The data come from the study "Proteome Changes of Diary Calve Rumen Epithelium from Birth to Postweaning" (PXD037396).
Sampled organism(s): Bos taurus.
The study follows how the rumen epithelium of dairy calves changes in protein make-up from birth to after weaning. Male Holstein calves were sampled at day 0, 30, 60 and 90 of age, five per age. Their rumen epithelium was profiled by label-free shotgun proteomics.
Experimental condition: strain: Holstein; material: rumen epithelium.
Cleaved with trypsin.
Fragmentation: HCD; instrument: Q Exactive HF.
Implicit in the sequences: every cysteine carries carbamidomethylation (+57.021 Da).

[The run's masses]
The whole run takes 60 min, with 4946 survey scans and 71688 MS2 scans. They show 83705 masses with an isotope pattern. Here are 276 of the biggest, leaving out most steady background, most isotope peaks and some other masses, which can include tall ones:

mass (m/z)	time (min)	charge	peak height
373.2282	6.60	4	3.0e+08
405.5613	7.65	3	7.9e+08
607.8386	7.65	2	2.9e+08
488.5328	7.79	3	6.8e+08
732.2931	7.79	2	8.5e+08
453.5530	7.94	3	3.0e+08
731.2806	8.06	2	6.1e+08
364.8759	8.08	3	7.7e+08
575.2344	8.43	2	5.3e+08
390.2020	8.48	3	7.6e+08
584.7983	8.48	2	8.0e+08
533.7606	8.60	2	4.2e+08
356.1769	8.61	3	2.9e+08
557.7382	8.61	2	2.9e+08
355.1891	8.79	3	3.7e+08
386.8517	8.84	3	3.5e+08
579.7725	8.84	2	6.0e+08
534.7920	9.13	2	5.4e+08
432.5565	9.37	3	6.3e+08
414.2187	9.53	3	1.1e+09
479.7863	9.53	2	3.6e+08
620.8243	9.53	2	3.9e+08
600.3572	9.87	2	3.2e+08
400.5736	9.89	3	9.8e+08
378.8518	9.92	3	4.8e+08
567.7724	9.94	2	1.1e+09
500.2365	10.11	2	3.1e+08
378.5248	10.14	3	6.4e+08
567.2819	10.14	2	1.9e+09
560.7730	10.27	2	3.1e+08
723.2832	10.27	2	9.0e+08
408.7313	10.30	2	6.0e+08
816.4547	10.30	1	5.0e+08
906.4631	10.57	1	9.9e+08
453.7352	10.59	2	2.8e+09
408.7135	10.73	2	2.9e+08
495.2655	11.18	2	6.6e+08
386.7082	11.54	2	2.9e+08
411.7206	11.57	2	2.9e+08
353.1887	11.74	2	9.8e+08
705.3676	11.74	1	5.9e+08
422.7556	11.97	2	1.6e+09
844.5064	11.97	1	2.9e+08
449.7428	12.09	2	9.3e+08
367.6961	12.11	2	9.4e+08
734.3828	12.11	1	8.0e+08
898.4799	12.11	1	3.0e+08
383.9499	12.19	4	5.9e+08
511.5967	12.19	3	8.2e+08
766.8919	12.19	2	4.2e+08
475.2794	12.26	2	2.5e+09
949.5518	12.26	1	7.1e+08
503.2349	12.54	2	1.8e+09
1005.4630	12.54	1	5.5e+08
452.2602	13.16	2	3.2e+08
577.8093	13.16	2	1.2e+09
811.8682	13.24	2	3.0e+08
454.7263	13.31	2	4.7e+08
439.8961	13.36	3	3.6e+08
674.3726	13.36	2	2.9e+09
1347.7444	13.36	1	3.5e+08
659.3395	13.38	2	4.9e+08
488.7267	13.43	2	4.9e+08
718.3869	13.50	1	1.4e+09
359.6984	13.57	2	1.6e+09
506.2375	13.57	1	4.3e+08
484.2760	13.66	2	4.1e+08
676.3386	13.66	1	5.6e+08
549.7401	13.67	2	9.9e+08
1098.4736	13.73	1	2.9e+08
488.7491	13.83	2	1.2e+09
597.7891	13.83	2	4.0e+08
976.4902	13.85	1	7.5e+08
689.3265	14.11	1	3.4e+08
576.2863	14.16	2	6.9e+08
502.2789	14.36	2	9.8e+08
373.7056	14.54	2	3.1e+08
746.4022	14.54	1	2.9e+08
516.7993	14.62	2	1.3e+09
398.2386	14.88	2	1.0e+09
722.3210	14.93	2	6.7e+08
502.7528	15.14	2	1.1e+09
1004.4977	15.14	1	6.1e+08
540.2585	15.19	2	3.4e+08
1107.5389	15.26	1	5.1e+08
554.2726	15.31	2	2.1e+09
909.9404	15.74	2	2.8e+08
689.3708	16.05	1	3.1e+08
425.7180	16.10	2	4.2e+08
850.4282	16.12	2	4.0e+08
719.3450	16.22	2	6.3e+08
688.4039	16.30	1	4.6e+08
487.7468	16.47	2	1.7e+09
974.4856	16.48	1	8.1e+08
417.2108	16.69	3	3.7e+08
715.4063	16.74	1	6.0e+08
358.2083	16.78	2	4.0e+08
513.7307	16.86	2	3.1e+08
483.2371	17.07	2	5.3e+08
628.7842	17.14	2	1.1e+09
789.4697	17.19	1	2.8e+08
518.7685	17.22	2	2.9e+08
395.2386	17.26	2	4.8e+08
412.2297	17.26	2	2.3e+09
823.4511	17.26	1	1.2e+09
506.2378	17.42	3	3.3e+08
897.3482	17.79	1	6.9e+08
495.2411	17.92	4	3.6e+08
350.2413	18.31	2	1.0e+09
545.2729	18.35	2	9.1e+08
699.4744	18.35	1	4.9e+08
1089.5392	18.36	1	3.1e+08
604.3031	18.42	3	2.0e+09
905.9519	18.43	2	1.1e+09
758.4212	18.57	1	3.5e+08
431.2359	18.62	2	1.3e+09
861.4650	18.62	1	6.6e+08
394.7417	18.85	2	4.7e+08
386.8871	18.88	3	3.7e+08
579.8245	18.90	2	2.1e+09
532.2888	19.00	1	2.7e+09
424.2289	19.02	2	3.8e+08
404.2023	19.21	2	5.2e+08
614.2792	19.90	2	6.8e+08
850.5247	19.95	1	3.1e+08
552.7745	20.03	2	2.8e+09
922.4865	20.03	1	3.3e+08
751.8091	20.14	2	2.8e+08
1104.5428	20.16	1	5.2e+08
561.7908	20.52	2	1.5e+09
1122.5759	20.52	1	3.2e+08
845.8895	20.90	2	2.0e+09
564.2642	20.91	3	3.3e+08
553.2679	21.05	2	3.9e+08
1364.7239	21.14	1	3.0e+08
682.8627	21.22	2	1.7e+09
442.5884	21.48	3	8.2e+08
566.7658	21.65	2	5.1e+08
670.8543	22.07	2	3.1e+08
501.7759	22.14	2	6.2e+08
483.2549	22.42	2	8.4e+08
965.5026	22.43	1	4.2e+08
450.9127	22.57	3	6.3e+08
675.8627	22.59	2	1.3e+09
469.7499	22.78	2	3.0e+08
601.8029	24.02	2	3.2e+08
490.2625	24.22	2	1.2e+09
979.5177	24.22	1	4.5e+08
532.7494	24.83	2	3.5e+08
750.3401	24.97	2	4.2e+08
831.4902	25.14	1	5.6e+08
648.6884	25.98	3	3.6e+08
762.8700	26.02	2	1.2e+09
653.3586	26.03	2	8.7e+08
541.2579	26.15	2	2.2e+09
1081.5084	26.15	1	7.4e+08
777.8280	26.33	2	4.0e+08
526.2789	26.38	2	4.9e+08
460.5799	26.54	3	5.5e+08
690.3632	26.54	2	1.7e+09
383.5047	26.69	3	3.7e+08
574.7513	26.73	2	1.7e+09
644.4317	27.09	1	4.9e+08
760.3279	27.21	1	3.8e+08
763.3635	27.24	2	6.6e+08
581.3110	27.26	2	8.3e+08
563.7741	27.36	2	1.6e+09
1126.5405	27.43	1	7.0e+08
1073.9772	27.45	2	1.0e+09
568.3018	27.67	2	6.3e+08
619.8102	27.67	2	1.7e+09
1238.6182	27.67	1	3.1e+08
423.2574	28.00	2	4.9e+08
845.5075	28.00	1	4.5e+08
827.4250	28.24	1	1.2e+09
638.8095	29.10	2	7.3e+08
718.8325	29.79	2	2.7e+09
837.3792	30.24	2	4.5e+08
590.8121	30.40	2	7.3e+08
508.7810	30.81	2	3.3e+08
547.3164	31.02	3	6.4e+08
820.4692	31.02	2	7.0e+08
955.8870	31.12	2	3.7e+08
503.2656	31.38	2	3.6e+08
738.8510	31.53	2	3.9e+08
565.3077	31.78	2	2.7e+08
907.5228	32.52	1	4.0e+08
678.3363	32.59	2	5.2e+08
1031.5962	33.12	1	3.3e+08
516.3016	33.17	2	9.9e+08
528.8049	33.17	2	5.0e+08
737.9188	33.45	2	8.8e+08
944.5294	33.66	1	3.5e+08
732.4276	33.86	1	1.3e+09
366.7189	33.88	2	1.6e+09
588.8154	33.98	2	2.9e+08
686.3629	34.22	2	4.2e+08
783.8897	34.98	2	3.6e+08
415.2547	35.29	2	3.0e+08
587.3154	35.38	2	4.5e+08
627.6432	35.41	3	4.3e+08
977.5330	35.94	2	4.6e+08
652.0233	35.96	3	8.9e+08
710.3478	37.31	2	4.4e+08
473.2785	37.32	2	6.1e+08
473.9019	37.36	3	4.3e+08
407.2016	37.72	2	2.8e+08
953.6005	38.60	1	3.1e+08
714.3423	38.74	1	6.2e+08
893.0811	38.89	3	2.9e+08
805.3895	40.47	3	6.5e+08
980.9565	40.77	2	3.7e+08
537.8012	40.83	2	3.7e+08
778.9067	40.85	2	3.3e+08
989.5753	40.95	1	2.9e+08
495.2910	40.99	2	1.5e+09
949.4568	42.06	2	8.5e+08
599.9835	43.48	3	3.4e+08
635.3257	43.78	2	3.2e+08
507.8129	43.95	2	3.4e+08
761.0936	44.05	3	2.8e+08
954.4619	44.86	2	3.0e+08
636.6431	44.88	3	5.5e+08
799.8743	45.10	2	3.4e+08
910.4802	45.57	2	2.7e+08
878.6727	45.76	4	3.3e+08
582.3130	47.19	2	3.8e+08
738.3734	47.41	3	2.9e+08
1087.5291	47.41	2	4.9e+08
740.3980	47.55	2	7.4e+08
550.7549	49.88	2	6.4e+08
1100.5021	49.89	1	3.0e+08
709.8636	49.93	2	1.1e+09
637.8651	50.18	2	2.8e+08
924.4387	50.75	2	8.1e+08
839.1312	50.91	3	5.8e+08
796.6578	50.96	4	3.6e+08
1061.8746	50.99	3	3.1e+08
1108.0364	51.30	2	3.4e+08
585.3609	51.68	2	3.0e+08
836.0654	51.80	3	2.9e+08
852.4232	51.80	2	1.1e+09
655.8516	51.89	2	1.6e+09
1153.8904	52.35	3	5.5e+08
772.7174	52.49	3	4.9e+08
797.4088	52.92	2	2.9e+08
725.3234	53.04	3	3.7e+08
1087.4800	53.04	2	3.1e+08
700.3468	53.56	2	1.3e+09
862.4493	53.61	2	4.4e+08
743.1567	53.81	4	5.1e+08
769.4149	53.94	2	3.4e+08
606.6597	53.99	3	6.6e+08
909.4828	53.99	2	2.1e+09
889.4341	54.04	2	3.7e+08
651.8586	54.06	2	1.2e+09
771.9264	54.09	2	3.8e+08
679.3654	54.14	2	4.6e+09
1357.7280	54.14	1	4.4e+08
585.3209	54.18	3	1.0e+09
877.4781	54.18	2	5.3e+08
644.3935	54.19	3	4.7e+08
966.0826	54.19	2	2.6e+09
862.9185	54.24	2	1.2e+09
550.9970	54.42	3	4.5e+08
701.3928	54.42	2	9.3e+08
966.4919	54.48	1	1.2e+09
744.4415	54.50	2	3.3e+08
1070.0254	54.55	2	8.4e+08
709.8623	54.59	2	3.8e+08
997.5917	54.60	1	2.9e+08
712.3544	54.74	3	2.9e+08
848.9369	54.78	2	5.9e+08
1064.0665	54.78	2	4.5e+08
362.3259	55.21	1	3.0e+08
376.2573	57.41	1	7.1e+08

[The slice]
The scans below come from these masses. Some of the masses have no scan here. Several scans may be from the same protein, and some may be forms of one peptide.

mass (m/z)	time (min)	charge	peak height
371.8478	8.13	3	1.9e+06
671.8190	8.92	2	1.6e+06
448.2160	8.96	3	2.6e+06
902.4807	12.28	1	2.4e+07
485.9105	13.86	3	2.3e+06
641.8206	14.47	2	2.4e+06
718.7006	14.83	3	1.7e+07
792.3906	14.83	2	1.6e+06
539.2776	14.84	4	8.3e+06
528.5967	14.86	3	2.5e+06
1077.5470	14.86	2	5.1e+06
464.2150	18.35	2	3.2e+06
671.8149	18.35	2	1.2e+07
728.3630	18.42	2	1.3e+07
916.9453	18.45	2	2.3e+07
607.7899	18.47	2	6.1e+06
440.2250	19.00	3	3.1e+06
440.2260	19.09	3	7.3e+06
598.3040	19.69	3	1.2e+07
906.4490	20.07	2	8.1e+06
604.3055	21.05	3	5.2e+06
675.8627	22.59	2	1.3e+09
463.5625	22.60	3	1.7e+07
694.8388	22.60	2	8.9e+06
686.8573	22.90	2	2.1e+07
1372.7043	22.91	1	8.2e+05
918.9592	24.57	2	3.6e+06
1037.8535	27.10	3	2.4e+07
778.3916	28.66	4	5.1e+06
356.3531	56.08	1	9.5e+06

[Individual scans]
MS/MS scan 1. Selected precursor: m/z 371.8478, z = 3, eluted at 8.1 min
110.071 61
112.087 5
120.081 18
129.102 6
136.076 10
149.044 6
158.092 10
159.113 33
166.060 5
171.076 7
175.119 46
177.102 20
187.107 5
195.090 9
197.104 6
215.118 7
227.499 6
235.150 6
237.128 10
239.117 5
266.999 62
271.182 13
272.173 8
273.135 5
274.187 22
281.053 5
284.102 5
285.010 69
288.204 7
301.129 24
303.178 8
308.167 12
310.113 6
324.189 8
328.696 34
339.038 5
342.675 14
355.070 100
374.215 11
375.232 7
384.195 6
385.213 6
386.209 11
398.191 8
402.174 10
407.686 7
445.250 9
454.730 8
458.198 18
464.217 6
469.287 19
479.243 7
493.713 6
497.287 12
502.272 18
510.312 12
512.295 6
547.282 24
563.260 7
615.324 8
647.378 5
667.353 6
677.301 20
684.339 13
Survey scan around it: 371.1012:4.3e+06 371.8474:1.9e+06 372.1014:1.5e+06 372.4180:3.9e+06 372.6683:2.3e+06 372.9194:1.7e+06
Peptide candidates:
#1 SVDQHGDSLR (confidence 0.99)
Fragment matches: 110.071 (imm H) | 112.087 (imm R-NH3) | 158.092 (y1-NH3) | 159.113 (a2) | 175.119 (y1) | 187.107 (b2) | 288.204 (y2) | 310.113 (HGD internal) | 342.675 (y6 2+) | 375.232 (y3) | 398.191 (y7-NH3 2+) | 464.217 (y8 2+) | 547.282 (y5) | 684.339 (y6)

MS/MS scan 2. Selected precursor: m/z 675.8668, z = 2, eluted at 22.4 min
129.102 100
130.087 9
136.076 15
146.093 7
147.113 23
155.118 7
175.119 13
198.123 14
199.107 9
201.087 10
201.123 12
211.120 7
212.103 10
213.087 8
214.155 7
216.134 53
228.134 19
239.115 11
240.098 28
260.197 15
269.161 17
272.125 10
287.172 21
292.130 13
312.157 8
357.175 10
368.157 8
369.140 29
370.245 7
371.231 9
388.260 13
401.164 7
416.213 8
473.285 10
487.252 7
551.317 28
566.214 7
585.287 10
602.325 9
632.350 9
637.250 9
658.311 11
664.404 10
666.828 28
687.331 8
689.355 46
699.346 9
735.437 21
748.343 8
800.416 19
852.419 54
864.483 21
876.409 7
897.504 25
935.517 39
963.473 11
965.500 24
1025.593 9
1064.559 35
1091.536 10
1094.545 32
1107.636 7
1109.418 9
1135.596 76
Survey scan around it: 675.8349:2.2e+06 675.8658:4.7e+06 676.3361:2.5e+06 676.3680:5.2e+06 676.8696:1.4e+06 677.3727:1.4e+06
Peptide candidates:
#1 SKAEAEALYQIK (confidence 0.99)
Fragment matches: 129.102 (y1-H2O) | 130.087 (y1-NH3) | 136.076 (imm Y) | 147.113 (y1) | 198.123 (b2-H2O) | 199.107 (b2-NH3) | 201.087 (AE internal) | 216.134 (b2) | 260.197 (y2) | 269.161 (b3-H2O) | 272.125 (AEA internal) | 287.172 (b3) | 292.130 (YQ internal) | 370.245 (y3-H2O) | 371.231 (y3-NH3) | 388.260 (y3) | 401.164 (AEAE internal) | 416.213 (b4) | 487.252 (b5) | 551.317 (y4) | 632.350 (y11 2+) | 664.404 (y5) | 687.331 (b7) | 735.437 (y6) | 800.416 (b8) | 864.483 (y7) | 935.517 (y8) | 963.473 (b9) | 1064.559 (y9) | 1091.536 (b10) | 1135.596 (y10)
Probable second peptide in the scan: QQELYSEVQAR, 2+, precursor 675.84. Ions: 175.119 (y1) | 473.285 (y4) | 602.325 (y5) | 689.355 (y6) | 852.419 (y7) | 965.500 (y8) | 1094.545 (y9)

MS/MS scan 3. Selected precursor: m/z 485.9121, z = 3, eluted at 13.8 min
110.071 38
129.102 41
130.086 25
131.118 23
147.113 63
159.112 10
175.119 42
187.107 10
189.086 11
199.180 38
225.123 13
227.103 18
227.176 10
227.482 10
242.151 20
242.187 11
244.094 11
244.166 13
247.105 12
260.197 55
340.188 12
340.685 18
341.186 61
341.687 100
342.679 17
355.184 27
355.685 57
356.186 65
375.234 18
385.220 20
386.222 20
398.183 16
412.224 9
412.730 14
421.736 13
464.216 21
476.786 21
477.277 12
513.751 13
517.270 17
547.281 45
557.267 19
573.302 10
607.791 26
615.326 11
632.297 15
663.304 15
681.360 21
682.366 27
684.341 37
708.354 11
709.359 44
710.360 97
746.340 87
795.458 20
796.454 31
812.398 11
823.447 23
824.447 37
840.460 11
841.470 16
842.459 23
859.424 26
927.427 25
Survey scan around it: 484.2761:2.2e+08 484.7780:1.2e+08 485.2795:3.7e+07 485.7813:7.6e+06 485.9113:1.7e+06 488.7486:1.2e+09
Relative to scan 1, the neutral mass is about 342.19 Da heavier. The peaks in common include scan 1's y1, y3, y5, y6 and y8 2+.
Peptide candidates:
#1 LQTSVDQHGDSLR (confidence 0.99)
Fragment matches: 110.071 (imm H) | 175.119 (y1) | 225.123 (b2-NH3) | 242.151 (b2) | 375.234 (y3) | 464.216 (y8 2+) | 513.751 (y9 2+) | 547.281 (y5) | 557.267 (y10 2+) | 607.791 (y11 2+) | 632.297 (b12-H2O 2+) | 663.304 (y12-NH3 2+) | 684.341 (y6) | 812.398 (y7) | 927.427 (y8)

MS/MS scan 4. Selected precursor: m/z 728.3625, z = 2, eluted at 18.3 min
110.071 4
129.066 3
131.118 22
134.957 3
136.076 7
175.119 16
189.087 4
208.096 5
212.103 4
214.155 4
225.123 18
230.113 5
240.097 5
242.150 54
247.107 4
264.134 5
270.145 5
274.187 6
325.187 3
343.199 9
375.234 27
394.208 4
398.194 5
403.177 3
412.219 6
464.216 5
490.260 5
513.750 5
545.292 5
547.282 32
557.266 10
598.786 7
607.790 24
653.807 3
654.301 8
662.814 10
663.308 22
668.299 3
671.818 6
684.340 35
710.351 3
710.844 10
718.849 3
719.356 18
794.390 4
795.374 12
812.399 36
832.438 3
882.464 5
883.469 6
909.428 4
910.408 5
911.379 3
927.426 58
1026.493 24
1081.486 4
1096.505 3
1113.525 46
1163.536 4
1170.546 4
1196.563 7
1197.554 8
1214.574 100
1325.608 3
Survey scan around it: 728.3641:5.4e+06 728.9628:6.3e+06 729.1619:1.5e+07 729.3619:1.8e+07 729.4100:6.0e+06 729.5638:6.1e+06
The same neutral mass as scan 3, at another charge, but 4 min later. The peaks in common include scan 3's y5, y6, y7, y8, y8 2+, y9 2+, y10 2+ and y11 2+.
Peptide candidates:
#1 LQTSVDQHGDSLR (confidence 0.99)
Fragment matches: 110.071 (imm H) | 175.119 (y1) | 189.087 (TS internal) | 212.103 (QT-H2O internal) | 214.155 (a2) | 225.123 (b2-NH3) | 230.113 (QT internal) | 242.150 (b2) | 325.187 (b3-H2O) | 343.199 (b3) | 375.234 (y3) | 398.194 (y7-NH3 2+) | 412.219 (b4-H2O) | 464.216 (y8 2+) | 490.260 (y4) | 513.750 (y9 2+) | 547.282 (y5) | 557.266 (y10 2+) | 598.786 (y11-H2O 2+) | 607.790 (y11 2+) | 662.814 (y12-H2O 2+) | 663.308 (y12-NH3 2+) | 671.818 (y12 2+) | 684.340 (y6) | 719.356 (prec-H2O 2+) | 794.390 (y7-H2O) | 795.374 (y7-NH3) | 812.399 (y7) | 927.426 (y8) | 1026.493 (y9) | 1081.486 (b10) | 1096.505 (y10-NH3) | 1113.525 (y10) | 1196.563 (y11-H2O) | 1197.554 (y11-NH3) | 1214.574 (y11) | 1325.608 (y12-NH3)

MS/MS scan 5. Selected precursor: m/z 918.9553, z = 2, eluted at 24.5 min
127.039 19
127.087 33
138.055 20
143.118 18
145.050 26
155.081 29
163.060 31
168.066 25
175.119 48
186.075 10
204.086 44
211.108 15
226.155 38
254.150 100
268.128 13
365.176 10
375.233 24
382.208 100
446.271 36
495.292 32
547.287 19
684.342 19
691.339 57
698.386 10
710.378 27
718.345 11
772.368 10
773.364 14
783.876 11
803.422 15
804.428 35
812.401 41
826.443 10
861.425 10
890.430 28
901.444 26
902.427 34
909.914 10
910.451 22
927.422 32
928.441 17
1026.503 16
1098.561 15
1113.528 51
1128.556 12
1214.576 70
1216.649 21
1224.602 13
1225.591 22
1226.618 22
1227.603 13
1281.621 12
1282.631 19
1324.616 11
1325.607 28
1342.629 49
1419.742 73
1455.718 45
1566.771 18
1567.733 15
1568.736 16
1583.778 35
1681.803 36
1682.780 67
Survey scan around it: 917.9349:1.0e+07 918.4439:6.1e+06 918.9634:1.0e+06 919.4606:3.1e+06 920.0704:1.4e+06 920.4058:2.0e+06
Compared with scan 3, the neutral mass is about 381.18 Da heavier. Shared peaks include that scan's y1, y3, y5, y6, y7 and y8.
Peptide candidates:
#1 [+26.0157]-VQQLQTSVDQHGDSLR (confidence 0.85)
Fragment matches: 175.119 (y1) | 226.155 (a2) | 254.150 (b2) | 375.233 (y3) | 382.208 (b3) | 495.292 (b4) | 547.287 (y5) | 684.342 (y6) | 783.876 (y14-NH3 2+) | 812.401 (y7) | 910.451 (prec-NH3 2+) | 927.422 (y8) | 1026.503 (y9) | 1113.528 (y10) | 1214.576 (y11) | 1324.616 (y12-H2O) | 1325.607 (y12-NH3) | 1342.629 (y12) | 1455.718 (y13) | 1583.778 (y14)

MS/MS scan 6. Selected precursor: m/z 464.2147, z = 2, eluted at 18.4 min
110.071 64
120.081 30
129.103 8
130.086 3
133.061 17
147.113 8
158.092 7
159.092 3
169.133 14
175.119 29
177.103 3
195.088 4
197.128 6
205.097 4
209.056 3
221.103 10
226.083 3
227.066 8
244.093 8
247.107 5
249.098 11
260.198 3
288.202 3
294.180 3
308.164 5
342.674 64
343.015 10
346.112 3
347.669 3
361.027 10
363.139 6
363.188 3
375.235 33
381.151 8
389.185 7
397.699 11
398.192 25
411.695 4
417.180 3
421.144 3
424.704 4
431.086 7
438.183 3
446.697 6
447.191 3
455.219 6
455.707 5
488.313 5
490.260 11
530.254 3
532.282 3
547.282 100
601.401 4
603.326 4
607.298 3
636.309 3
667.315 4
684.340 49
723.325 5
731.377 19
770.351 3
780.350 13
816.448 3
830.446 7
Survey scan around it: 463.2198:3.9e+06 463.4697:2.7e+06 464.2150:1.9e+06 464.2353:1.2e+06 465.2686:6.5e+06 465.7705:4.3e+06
Against scan 1, this peptide measures about 186.11 Da lighter. Recurring here: scan 1's y1, y2, y3, y5, y6 and y6 2+.
Peptide candidates:
#1 DQHGDSLR (confidence 0.99)
Fragment matches: 110.071 (imm H) | 158.092 (y1-NH3) | 175.119 (y1) | 195.088 (HG internal) | 226.083 (b2-H2O) | 227.066 (b2-NH3) | 244.093 (b2) | 288.202 (y2) | 342.674 (y6 2+) | 363.139 (b3-H2O) | 375.235 (y3) | 381.151 (b3) | 397.699 (y7-H2O 2+) | 398.192 (y7-NH3 2+) | 421.144 (b4-NH3) | 455.707 (prec-NH3 2+) | 490.260 (y4) | 530.254 (y5-NH3) | 547.282 (y5) | 667.315 (y6-NH3) | 684.340 (y6)

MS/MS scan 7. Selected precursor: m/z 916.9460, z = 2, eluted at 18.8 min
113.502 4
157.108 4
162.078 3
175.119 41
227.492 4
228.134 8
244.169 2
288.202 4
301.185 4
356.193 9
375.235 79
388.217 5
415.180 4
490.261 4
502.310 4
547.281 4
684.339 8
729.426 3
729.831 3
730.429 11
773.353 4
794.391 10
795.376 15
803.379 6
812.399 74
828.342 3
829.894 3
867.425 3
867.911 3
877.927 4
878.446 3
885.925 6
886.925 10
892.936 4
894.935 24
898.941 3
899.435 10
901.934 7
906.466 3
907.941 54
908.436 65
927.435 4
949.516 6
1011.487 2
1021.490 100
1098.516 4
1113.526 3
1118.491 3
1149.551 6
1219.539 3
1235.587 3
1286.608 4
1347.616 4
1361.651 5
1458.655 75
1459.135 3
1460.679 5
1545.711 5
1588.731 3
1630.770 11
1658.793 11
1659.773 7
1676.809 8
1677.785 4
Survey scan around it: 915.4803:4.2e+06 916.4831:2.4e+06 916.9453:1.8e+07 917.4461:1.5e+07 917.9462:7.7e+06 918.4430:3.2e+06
Peptide candidates: not identified

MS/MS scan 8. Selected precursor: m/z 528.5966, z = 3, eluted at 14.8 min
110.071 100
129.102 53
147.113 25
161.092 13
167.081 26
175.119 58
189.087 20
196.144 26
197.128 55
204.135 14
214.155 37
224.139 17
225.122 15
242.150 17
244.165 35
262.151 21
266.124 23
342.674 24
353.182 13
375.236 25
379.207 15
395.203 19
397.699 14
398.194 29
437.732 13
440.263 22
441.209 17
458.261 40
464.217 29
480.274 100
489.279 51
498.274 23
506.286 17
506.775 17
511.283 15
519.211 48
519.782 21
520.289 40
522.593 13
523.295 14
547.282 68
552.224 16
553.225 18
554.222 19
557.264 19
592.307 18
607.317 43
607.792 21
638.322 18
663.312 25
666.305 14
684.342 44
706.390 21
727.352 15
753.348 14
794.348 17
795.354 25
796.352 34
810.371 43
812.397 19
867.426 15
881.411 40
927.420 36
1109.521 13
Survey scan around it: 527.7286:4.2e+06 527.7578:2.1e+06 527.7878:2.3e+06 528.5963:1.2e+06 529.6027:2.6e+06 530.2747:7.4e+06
Relative to scan 3, the neutral mass is about 128.05 Da heavier. Recurring here: that scan's y3, y5, y6, y7, y8, y8 2+, y10 2+ and y11 2+.
Peptide candidates:
#1 QLQTSVDQHGDSLR (confidence 0.99)
Fragment matches: 110.071 (imm H) | 175.119 (y1) | 214.155 (a2) | 224.139 (b2-H2O) | 225.122 (b2-NH3) | 242.150 (b2) | 342.674 (y6 2+) | 353.182 (b3-NH3) | 375.236 (y3) | 397.699 (y7-H2O 2+) | 398.194 (y7-NH3 2+) | 464.217 (y8 2+) | 522.593 (prec-H2O 3+) | 547.282 (y5) | 557.264 (y10 2+) | 607.792 (y11 2+) | 663.312 (y12-NH3 2+) | 684.342 (y6) | 812.397 (y7) | 927.420 (y8)

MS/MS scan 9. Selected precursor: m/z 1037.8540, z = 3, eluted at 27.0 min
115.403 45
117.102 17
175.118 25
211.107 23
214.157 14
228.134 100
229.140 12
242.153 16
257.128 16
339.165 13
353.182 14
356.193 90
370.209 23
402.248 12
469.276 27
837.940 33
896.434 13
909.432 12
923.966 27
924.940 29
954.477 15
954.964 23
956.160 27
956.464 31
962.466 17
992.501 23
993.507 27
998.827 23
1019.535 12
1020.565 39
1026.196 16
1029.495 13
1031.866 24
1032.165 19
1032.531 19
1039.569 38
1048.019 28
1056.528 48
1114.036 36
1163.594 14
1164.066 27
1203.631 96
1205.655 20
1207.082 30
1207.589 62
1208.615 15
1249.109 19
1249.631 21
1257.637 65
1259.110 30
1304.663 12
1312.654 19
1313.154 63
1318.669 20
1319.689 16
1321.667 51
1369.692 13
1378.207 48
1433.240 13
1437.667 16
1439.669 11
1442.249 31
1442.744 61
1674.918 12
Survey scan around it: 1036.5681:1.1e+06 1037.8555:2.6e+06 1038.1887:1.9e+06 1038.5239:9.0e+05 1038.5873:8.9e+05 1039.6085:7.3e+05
Peptide candidates:
#1 VQQLQTSVDQHGDSLRN[+0.9840]TKNEISELNR picked at isotope +1 (confidence 0.75)
#2 VQQLQTSVDQHGDSLRNTKN[+0.9840]EISELNR picked at isotope +1 (confidence 0.10)
Fragment matches under the best match: 175.118 (y1) | 211.107 (b2-NH3) | 214.157 (QL-CO internal) | 228.134 (b2) | 229.140 (b2 isotope) | 242.153 (QL internal) | 339.165 (b3-NH3) | 356.193 (b3) | 370.209 (QQL internal) | 402.248 (y3) | 469.276 (b4) | 837.940 (y14 2+) | 923.966 (y16 2+) | 954.477 (b17 2+) | 956.464 (y8-H2O) | 992.501 (y17 2+) | 1048.019 (y18-NH3 2+) | 1056.528 (y18 2+) | 1114.036 (y19 2+) | 1163.594 (y20 2+) | 1203.631 (y10) | 1207.082 (y21 2+) | 1207.589 (y21 2+ isotope) | 1249.109 (y22-NH3 2+) | 1257.637 (y22 2+) | 1312.654 (y23-H2O 2+) | 1313.154 (y23-NH3 2+) | 1318.669 (y11) | 1321.667 (b12) | 1369.692 (y24-NH3 2+) | 1378.207 (y24 2+)

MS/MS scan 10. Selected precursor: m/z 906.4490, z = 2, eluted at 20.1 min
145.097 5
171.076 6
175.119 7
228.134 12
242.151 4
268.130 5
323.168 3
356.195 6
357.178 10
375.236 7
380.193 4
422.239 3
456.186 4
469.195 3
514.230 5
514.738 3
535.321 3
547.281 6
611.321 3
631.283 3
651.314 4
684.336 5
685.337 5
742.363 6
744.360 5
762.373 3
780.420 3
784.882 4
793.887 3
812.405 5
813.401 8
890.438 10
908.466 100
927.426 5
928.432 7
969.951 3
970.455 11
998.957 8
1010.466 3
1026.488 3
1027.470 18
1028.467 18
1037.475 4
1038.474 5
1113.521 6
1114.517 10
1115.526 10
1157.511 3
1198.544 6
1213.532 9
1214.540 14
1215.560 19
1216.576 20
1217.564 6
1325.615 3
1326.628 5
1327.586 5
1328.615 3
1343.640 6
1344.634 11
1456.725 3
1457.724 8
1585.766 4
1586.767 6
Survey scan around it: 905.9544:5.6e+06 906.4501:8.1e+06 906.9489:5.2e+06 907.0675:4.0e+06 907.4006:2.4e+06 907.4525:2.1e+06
Peptide candidates: no reliable match

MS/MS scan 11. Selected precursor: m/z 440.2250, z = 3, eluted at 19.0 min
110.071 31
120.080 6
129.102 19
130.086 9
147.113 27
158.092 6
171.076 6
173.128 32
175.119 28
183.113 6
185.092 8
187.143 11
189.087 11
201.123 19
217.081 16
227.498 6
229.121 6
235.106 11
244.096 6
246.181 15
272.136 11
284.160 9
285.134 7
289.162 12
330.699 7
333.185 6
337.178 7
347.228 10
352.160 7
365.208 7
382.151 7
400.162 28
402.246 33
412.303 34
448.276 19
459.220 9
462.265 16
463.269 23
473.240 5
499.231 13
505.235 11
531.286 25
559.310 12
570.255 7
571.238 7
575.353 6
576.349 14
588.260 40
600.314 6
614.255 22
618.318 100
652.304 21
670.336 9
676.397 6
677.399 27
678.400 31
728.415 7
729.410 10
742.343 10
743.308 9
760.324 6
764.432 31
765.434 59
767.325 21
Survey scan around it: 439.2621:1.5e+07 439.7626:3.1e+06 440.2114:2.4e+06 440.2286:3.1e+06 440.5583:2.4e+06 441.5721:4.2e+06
Peptide candidates:
#1 N[+0.9840]TKNEISELNR (confidence 0.75)
#2 NTKN[+0.9840]EISELNR (confidence 0.20)
Too few site-determining ions to place the modification firmly.
Fragment matches under the best match: 158.092 (y1-NH3) | 175.119 (y1) | 189.087 (a2) | 217.081 (b2) | 272.136 (y2-NH3) | 289.162 (y2) | 402.246 (y3) | 459.220 (b4) | 531.286 (y4) | 570.255 (b5-H2O) | 571.238 (b5-NH3) | 588.260 (b5) | 600.314 (y5-H2O) | 618.318 (y5)

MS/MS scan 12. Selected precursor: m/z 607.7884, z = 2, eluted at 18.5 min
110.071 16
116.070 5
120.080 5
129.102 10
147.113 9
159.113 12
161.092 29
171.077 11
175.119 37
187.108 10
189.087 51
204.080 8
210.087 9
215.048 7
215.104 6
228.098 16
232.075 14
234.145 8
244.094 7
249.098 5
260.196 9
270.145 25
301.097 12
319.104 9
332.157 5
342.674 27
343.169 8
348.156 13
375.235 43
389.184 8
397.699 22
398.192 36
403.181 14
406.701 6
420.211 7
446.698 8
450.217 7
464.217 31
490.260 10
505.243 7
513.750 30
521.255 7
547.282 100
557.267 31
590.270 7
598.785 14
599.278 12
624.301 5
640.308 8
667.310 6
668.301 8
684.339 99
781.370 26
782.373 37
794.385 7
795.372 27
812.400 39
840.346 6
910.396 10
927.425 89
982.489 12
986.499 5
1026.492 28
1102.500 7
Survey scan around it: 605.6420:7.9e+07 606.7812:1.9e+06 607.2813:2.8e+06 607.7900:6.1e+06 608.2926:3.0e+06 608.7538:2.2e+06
Relative to scan 1, the neutral mass is about 101.04 Da heavier. Recurring here: that scan's y1, y3, y5, y6, y6 2+ and y8 2+.
Peptide candidates:
#1 TSVDQHGDSLR (confidence 0.99)
Fragment matches: 110.071 (imm H) | 159.113 (SV-CO internal) | 161.092 (a2) | 171.077 (b2-H2O) | 175.119 (y1) | 187.108 (SV internal) | 189.087 (b2) | 215.104 (VD internal) | 244.094 (DQ internal) | 270.145 (b3-H2O) | 342.674 (y6 2+) | 375.235 (y3) | 397.699 (y7-H2O 2+) | 398.192 (y7-NH3 2+) | 403.181 (b4) | 406.701 (y7 2+) | 464.217 (y8 2+) | 490.260 (y4) | 505.243 (y9-NH3 2+) | 513.750 (y9 2+) | 547.282 (y5) | 557.267 (y10 2+) | 598.785 (prec-H2O 2+) | 599.278 (prec-NH3 2+) | 667.310 (y6-NH3) | 668.301 (b6) | 684.339 (y6) | 794.385 (y7-H2O) | 795.372 (y7-NH3) | 812.400 (y7) | 840.346 (b8) | 910.396 (y8-NH3) | 927.425 (y8) | 1026.492 (y9)

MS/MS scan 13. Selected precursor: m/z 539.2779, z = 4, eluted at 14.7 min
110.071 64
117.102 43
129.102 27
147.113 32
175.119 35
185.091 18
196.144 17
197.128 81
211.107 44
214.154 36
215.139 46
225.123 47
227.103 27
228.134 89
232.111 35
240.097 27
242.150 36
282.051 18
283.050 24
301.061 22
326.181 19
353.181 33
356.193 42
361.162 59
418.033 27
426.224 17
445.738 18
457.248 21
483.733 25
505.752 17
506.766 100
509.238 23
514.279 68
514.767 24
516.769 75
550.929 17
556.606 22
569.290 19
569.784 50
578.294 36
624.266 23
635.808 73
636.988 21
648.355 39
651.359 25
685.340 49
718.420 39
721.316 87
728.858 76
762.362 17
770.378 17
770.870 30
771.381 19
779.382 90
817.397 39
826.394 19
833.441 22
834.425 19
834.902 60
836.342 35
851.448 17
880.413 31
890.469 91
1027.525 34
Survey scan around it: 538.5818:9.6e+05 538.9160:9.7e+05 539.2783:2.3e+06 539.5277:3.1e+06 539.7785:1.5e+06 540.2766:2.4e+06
Peptide candidates:
#1 VQQLQTSVDQHGDSLRNTK (confidence 0.99)
Fragment matches: 110.071 (imm H) | 129.102 (y1-H2O) | 147.113 (y1) | 211.107 (b2-NH3) | 214.154 (QL-CO internal) | 228.134 (b2) | 242.150 (QL internal) | 356.193 (b3) | 445.738 (y8 2+) | 505.752 (y9-NH3 2+) | 569.290 (y10-H2O 2+) | 569.784 (y10-NH3 2+) | 578.294 (y10 2+) | 635.808 (y11 2+) | 685.340 (y12 2+) | 718.420 (y6) | 728.858 (y13 2+) | 762.362 (b14 2+) | 770.378 (y14-H2O 2+) | 770.870 (y14-NH3 2+) | 779.382 (y14 2+) | 833.441 (y7) | 834.902 (y15-NH3 2+) | 890.469 (y8) | 1027.525 (y9)

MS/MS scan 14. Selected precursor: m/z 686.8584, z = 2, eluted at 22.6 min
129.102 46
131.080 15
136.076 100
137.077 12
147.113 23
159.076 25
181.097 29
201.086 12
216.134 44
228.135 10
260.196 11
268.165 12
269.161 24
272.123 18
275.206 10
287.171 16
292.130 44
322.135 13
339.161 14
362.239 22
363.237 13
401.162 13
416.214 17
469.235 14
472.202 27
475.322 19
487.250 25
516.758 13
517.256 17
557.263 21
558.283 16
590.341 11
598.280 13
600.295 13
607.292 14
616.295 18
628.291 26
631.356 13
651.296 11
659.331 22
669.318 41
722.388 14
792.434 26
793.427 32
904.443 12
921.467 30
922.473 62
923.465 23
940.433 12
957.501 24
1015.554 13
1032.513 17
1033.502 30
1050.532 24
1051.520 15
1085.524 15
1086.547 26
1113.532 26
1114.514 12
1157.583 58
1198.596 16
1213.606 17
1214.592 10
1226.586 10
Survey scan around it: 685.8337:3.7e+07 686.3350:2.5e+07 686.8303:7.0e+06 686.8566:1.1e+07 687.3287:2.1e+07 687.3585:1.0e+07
Relative to scan 2, the neutral mass is about 21.98 Da heavier. Recurring here: that scan's b2, b3, b4, b5, y1 and y2. Shifted by that mass: scan 2's y8 to 957.501, y9 to 1086.547, y10 to 1157.583.
Peptide candidates:
#1 SKAEAEALYQIK and a sodium ion in place of a proton (+21.982 Da), position not fixed by the fragments (confidence 0.90)
Fragment matches: 129.102 (y1-H2O) | 136.076 (imm Y) | 137.077 (imm Y isotope) | 147.113 (y1) | 216.134 (b2) | 260.196 (y2) | 269.161 (b3-H2O) | 272.123 (AEA internal) | 287.171 (b3) | 416.214 (b4) | 487.250 (b5) | 557.263 (b10 2+) | 957.501 (y8) | 1086.547 (y9) | 1157.583 (y10)

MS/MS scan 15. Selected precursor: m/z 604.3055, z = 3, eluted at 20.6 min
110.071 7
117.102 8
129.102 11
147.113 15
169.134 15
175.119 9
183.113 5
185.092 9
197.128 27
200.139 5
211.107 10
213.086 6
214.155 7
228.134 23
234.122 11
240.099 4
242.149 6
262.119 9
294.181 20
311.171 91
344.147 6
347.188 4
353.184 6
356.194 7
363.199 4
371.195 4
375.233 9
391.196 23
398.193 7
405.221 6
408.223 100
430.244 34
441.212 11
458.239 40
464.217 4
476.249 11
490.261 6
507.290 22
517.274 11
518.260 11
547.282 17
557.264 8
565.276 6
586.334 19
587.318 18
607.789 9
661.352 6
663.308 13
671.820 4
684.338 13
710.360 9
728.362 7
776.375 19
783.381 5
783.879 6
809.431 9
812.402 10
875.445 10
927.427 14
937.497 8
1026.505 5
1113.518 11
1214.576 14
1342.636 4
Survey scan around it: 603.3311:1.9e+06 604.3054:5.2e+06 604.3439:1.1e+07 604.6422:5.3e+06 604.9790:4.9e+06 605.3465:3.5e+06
Relative to scan 5, this peptide measures about 26.00 Da lighter. Recurring here: that scan's y5, y6, y7, y8, y9, y10, y11 and y12.
Peptide candidates:
#1 VQQLQTSVDQHGDSLR (confidence 0.99)
Fragment matches: 110.071 (imm H) | 175.119 (y1) | 200.139 (a2) | 211.107 (b2-NH3) | 228.134 (b2) | 356.194 (b3) | 375.233 (y3) | 398.193 (y7-NH3 2+) | 464.217 (y8 2+) | 490.261 (y4) | 547.282 (y5) | 557.264 (y10 2+) | 607.789 (y11 2+) | 663.308 (y12-NH3 2+) | 671.820 (y12 2+) | 684.338 (y6) | 728.362 (y13 2+) | 783.381 (y14-H2O 2+) | 783.879 (y14-NH3 2+) | 812.402 (y7) | 927.427 (y8) | 1026.505 (y9) | 1113.518 (y10) | 1214.576 (y11) | 1342.636 (y12)

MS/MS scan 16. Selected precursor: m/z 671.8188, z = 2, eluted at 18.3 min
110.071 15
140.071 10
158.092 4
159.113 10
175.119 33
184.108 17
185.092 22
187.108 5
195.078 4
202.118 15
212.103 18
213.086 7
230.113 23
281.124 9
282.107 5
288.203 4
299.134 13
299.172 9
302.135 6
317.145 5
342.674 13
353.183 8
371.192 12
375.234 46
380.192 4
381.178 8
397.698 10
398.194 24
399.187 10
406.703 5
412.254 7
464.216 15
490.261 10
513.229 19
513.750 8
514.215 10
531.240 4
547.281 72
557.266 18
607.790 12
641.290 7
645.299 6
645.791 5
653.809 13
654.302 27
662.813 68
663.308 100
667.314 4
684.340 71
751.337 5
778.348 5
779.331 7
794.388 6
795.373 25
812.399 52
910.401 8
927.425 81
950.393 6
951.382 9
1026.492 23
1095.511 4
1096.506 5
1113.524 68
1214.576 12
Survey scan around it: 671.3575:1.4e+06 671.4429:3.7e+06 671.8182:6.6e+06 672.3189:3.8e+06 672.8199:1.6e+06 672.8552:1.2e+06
Against scan 4, the neutral mass is about 113.09 Da lighter. Recurring here: scan 4's y8, y8 2+, y9, y9 2+, y10, y10 2+, y11 and y11 2+. Moved by the same mass: scan 4's b3 to 230.113 (b2 here).
Peptide candidates:
#1 QTSVDQHGDSLR (confidence 0.99)
Fragment matches: 110.071 (imm H) | 158.092 (y1-NH3) | 159.113 (SV-CO internal) | 175.119 (y1) | 187.108 (SV internal) | 202.118 (a2) | 212.103 (b2-H2O) | 213.086 (b2-NH3) | 230.113 (b2) | 288.203 (y2) | 299.134 (b3-H2O) | 302.135 (SVD internal) | 317.145 (b3) | 342.674 (y6 2+) | 375.234 (y3) | 397.698 (y7-H2O 2+) | 398.194 (y7-NH3 2+) | 399.187 (b4-NH3) | 406.703 (y7 2+) | 464.216 (y8 2+) | 490.261 (y4) | 513.229 (b5-H2O) | 513.750 (y9 2+) | 514.215 (b5-NH3) | 531.240 (b5) | 547.281 (y5) | 557.266 (y10 2+) | 607.790 (y11 2+) | 641.290 (b6-H2O) | 662.813 (prec-H2O 2+) | 663.308 (prec-NH3 2+) | 667.314 (y6-NH3) | 684.340 (y6) | 778.348 (b7-H2O) | 779.331 (b7-NH3) | 794.388 (y7-H2O) | 795.373 (y7-NH3) | 812.399 (y7) | 910.401 (y8-NH3) | 927.425 (y8) | 950.393 (b9-H2O) | 951.382 (b9-NH3) | 1026.492 (y9) | 1095.511 (y10-H2O) | 1096.506 (y10-NH3) | 1113.524 (y10) | 1214.576 (y11)

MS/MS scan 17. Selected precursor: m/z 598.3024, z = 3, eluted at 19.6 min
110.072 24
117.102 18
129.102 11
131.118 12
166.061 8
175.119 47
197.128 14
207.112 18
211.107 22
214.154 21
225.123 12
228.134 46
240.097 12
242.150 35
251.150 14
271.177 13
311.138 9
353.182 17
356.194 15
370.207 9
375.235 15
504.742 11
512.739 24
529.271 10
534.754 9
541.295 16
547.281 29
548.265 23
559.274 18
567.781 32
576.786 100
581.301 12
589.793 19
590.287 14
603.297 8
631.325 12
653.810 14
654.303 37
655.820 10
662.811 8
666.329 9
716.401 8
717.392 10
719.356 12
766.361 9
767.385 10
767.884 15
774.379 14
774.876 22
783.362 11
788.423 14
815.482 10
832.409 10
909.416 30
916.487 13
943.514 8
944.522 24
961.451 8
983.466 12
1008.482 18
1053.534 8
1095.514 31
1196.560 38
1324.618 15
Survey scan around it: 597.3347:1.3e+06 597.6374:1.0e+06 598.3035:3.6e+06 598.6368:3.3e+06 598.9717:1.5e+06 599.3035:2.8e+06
Peptide candidates:
#1 VQQLQTSVDQHGD[-18.0106]SLR (confidence 0.50)
#2 VQQLQTSVD[-18.0106]QHGDSLR (confidence 0.35)
Too few site-determining ions to place the modification firmly.
Fragment matches under the best match: 110.072 (imm H) | 175.119 (y1) | 211.107 (b2-NH3) | 214.154 (QL-CO internal) | 228.134 (b2) | 242.150 (QL internal) | 271.177 (y2-NH3) | 356.194 (b3) | 370.207 (QQL internal) | 375.235 (y3) | 504.742 (y9 2+) | 529.271 (y5) | 548.265 (y10 2+) | 653.810 (y12-H2O 2+) | 654.303 (y12-NH3 2+) | 662.811 (y12 2+) | 666.329 (y6) | 719.356 (y13 2+) | 774.379 (y14-H2O 2+) | 774.876 (y14-NH3 2+) | 909.416 (y8) | 1008.482 (y9) | 1095.514 (y10) | 1196.560 (y11) | 1324.618 (y12)

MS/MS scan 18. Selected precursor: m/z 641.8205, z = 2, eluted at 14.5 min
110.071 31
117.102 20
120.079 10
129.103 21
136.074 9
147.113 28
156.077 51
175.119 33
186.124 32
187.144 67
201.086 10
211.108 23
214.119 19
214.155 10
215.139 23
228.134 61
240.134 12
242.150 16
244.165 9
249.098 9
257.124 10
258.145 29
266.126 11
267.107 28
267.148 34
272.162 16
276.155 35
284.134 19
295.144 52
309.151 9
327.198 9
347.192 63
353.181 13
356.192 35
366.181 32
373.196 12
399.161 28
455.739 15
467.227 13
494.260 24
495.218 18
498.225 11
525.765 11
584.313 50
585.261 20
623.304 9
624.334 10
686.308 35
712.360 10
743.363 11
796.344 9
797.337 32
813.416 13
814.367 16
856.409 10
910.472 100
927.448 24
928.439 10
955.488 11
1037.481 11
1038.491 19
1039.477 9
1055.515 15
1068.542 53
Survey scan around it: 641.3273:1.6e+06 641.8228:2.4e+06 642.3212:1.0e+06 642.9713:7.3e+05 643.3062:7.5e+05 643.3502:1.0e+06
Against scan 15, this peptide measures about 528.27 Da lighter. Shared peaks include scan 15's b2 and b3. Moved by the same mass: scan 15's y7 to 284.134 (y2 here), y8 to 399.161 (y3 here), y9 to 498.225 (y4 here), y10 to 585.261 (y5 here), y11 to 686.308 (y6 here).
Peptide candidates:
#1 VQQLQTSVDQH (confidence 0.99)
Fragment matches: 110.071 (imm H) | 156.077 (y1) | 211.108 (b2-NH3) | 228.134 (b2) | 266.126 (y2-H2O) | 267.107 (y2-NH3) | 284.134 (y2) | 356.192 (b3) | 399.161 (y3) | 498.225 (y4) | 585.261 (y5) | 686.308 (y6) | 797.337 (y7-NH3) | 814.367 (y7) | 927.448 (y8) | 1038.491 (y9-NH3) | 1055.515 (y9)

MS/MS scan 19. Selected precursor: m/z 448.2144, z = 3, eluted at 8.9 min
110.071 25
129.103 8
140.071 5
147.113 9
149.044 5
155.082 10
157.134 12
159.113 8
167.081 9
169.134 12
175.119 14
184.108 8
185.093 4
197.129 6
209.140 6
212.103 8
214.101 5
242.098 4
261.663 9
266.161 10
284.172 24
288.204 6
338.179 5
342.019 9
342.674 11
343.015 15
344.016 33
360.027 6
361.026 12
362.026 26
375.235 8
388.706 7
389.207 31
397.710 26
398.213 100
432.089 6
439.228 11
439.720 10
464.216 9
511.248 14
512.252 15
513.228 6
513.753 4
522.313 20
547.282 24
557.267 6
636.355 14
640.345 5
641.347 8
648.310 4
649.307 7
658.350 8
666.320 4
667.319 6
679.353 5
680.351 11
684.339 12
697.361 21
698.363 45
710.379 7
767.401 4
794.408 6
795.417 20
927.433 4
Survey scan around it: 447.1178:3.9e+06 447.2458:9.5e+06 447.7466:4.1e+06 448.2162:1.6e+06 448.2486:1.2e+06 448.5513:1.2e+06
The same neutral mass as scan 16, in a different charge state, but 9 min earlier. Shared peaks include scan 16's y3, y5, y6, y6 2+, y8, y8 2+, y9 2+ and y10 2+.
Peptide candidates:
#1 QTSVDQHGDSLR (confidence 0.99)
Fragment matches: 110.071 (imm H) | 175.119 (y1) | 212.103 (b2-H2O) | 288.204 (y2) | 342.674 (y6 2+) | 375.235 (y3) | 464.216 (y8 2+) | 513.228 (b5-H2O) | 513.753 (y9 2+) | 547.282 (y5) | 557.267 (y10 2+) | 667.319 (y6-NH3) | 684.339 (y6) | 927.433 (y8)

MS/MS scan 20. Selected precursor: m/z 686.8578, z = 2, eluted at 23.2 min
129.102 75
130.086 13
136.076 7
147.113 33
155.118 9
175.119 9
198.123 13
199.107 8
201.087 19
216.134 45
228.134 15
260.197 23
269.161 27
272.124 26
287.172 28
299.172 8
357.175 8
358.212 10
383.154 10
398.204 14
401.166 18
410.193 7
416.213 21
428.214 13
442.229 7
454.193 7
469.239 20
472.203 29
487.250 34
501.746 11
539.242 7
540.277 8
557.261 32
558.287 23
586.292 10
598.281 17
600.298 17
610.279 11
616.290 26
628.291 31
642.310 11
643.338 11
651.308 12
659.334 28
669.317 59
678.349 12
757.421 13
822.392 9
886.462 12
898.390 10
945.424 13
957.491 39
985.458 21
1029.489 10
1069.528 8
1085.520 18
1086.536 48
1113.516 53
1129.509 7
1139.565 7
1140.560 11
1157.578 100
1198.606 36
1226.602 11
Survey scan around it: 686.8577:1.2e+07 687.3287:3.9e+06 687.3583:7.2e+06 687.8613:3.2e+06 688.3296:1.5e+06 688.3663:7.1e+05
The same neutral mass and time as scan 14, whose b3, b4, b5, b10 2+, y2, y8, y9 and y10 recur. So it is probably the same peptide, although on its own this scan gives no match.
Peptide candidates: no reliable match

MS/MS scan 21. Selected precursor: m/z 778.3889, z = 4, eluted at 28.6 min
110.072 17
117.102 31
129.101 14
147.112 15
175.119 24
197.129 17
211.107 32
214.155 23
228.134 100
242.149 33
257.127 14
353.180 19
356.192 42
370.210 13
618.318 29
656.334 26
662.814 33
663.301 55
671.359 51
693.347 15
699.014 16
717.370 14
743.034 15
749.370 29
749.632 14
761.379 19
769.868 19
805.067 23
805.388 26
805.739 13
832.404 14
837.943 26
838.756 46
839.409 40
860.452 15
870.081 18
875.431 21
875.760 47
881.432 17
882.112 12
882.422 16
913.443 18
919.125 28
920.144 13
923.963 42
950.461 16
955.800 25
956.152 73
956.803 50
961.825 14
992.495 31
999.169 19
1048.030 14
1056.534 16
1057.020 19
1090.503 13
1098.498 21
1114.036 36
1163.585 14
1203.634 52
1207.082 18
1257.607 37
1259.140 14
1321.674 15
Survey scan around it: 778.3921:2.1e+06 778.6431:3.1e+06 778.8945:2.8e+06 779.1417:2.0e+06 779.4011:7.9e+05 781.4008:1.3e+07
Peptide candidates:
#1 VQQLQTSVDQHGDSLRN[+0.9840]TKNEISELNR (confidence 0.45)
#2 VQQLQTSVDQHGDSLRNTKN[+0.9840]EISELNR (confidence 0.45)
Too few site-determining ions to place the modification firmly.
Fragment matches under the best match: 110.072 (imm H) | 175.119 (y1) | 211.107 (b2-NH3) | 214.155 (QL-CO internal) | 228.134 (b2) | 242.149 (QL internal) | 257.127 (QQ internal) | 356.192 (b3) | 370.210 (QQL internal) | 618.318 (y5) | 743.034 (y19 3+) | 805.067 (y21 3+) | 837.943 (y14 2+) | 838.756 (y22 3+) | 860.452 (y7) | 881.432 (y23 3+) | 919.125 (y24 3+) | 923.963 (y16 2+) | 961.825 (y25 3+) | 992.495 (y17 2+) | 1048.030 (y18-NH3 2+) | 1056.534 (y18 2+) | 1114.036 (y19 2+) | 1163.585 (y20 2+) | 1203.634 (y10) | 1207.082 (y21 2+) | 1257.607 (y22 2+) | 1321.674 (b12)

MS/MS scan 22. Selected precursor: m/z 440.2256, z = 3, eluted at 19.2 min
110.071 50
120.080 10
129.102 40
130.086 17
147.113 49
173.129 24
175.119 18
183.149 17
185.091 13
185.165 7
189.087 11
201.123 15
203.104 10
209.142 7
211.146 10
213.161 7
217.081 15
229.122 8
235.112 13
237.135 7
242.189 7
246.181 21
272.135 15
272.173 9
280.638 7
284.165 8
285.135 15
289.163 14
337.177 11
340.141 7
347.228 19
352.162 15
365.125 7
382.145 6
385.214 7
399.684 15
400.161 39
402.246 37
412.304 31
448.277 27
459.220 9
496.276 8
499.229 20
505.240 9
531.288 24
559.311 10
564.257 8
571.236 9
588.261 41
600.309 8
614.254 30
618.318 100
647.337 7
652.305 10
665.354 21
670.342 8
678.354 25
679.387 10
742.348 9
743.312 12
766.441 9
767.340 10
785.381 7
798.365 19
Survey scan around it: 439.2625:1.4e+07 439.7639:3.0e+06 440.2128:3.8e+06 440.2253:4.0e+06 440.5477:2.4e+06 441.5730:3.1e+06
Peptide candidates:
#1 N[+0.9840]TKNEISELNR (confidence 0.80)
#2 NTKN[+0.9840]EISELNR (confidence 0.15)
Too few site-determining ions to place the modification firmly.
Fragment matches under the best match: 175.119 (y1) | 189.087 (a2) | 217.081 (b2) | 272.135 (y2-NH3) | 289.163 (y2) | 402.246 (y3) | 459.220 (b4) | 531.288 (y4) | 571.236 (b5-NH3) | 588.261 (b5) | 600.309 (y5-H2O) | 618.318 (y5)

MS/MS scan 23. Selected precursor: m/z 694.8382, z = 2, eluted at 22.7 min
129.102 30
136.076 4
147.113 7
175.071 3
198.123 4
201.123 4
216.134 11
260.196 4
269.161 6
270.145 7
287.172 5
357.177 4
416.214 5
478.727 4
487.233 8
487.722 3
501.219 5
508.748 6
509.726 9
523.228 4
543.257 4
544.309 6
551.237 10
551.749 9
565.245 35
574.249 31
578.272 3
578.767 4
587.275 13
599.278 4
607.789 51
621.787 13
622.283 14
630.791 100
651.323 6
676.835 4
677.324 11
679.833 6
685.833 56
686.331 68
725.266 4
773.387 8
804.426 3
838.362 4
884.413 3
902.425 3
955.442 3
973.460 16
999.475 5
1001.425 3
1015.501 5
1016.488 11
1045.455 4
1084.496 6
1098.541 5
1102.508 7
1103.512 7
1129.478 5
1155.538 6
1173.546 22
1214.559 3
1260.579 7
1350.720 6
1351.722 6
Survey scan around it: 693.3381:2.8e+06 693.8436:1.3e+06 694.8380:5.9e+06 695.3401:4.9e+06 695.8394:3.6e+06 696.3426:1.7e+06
Relative to scan 2, the neutral mass is about 37.94 Da heavier. Shared peaks include that scan's b2, b3, b4, y1 and y2. Moved by the same mass: that scan's b8 to 838.362, b9 to 1001.425, b10 to 1129.478, y7 to 902.425, y8 to 973.460.
Peptide candidates:
#1 SKAEAEALYQIK + a calcium ion in place of two protons (+37.947 Da) (site open) (confidence 0.90)
Fragment matches: 129.102 (y1-H2O) | 136.076 (imm Y) | 147.113 (y1) | 198.123 (b2-H2O) | 216.134 (b2) | 260.196 (y2) | 269.161 (b3-H2O) | 270.145 (b3-NH3) | 287.172 (b3) | 416.214 (b4) | 478.727 (y8-NH3 2+) | 487.233 (y8 2+) | 501.219 (b9 2+) | 565.245 (b10 2+) | 578.272 (y10-H2O 2+) | 578.767 (y10-NH3 2+) | 587.275 (y10 2+) | 621.787 (b11 2+) | 622.283 (b11 2+ isotope) | 651.323 (y11 2+) | 685.833 (prec-H2O 2+) | 686.331 (prec-NH3 2+) | 838.362 (b8) | 884.413 (y7-H2O) | 902.425 (y7) | 973.460 (y8) | 1001.425 (b9) | 1084.496 (y9-H2O) | 1102.508 (y9) | 1103.512 (y9 isotope) | 1129.478 (b10) | 1155.538 (y10-H2O) | 1173.546 (y10)

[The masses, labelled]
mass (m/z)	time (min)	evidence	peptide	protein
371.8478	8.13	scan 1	SVDQHGDSLR	KRT4
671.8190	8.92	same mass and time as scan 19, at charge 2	QTSVDQHGDSLR	KRT4
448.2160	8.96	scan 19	QTSVDQHGDSLR	KRT4
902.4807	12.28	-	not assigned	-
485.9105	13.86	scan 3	LQTSVDQHGDSLR	KRT4
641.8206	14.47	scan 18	VQQLQTSVDQH	KRT4
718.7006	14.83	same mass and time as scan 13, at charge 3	VQQLQTSVDQHGDSLRNTK	KRT4
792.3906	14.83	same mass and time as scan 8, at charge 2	QLQTSVDQHGDSLR	KRT4
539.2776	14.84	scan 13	VQQLQTSVDQHGDSLRNTK	KRT4
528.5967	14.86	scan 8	QLQTSVDQHGDSLR	KRT4
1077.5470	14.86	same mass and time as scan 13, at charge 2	VQQLQTSVDQHGDSLRNTK	KRT4
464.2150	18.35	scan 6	DQHGDSLR	KRT4
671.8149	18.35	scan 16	QTSVDQHGDSLR	KRT4
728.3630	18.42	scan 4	LQTSVDQHGDSLR	KRT4
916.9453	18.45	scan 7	not assigned	-
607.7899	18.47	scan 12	TSVDQHGDSLR	KRT4
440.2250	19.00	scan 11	N[+0.9840]TKNEISELNR (site uncertain)	KRT4
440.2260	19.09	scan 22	N[+0.9840]TKNEISELNR (site uncertain)	KRT4
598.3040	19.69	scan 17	VQQLQTSVDQHGD[-18.0106]SLR (only a guess)	KRT4, if the peptide is right
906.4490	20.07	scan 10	not assigned	-
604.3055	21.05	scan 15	VQQLQTSVDQHGDSLR	KRT4
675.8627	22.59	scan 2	SKAEAEALYQIK	KRT4
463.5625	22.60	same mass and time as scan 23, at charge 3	SKAEAEALYQIK with a calcium ion in place of two protons (+37.947 Da) (unlocalised)	KRT4
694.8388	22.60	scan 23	SKAEAEALYQIK, carrying a calcium ion in place of two protons (+37.947 Da) at an undetermined site	KRT4
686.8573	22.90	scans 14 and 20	SKAEAEALYQIK with a sodium ion in place of a proton (+21.982 Da); the site is not settled	KRT4
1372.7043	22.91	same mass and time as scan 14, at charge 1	SKAEAEALYQIK and a sodium ion in place of a proton (+21.982 Da), position not fixed by the fragments	KRT4
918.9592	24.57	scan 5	[+26.0157]-VQQLQTSVDQHGDSLR	KRT4
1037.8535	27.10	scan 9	VQQLQTSVDQHGDSLRN[+0.9840]TKNEISELNR picked at isotope +1 (uncertain)	KRT4
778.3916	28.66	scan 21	VQQLQTSVDQHGDSLRN[+0.9840]TKNEISELNR (site uncertain)	KRT4
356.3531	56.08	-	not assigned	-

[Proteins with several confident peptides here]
- Scans 1, 2, 3, 4, 5, 6, 8, 9, 11, 12, 13, 14, 15, 16, 18, 19, 21, 22 and 23: 12 peptides of KRT4 protein (KRT4, A4IFP2). These scans cover residues 332-370 of its 549 residues. Scan 17 may belong here too.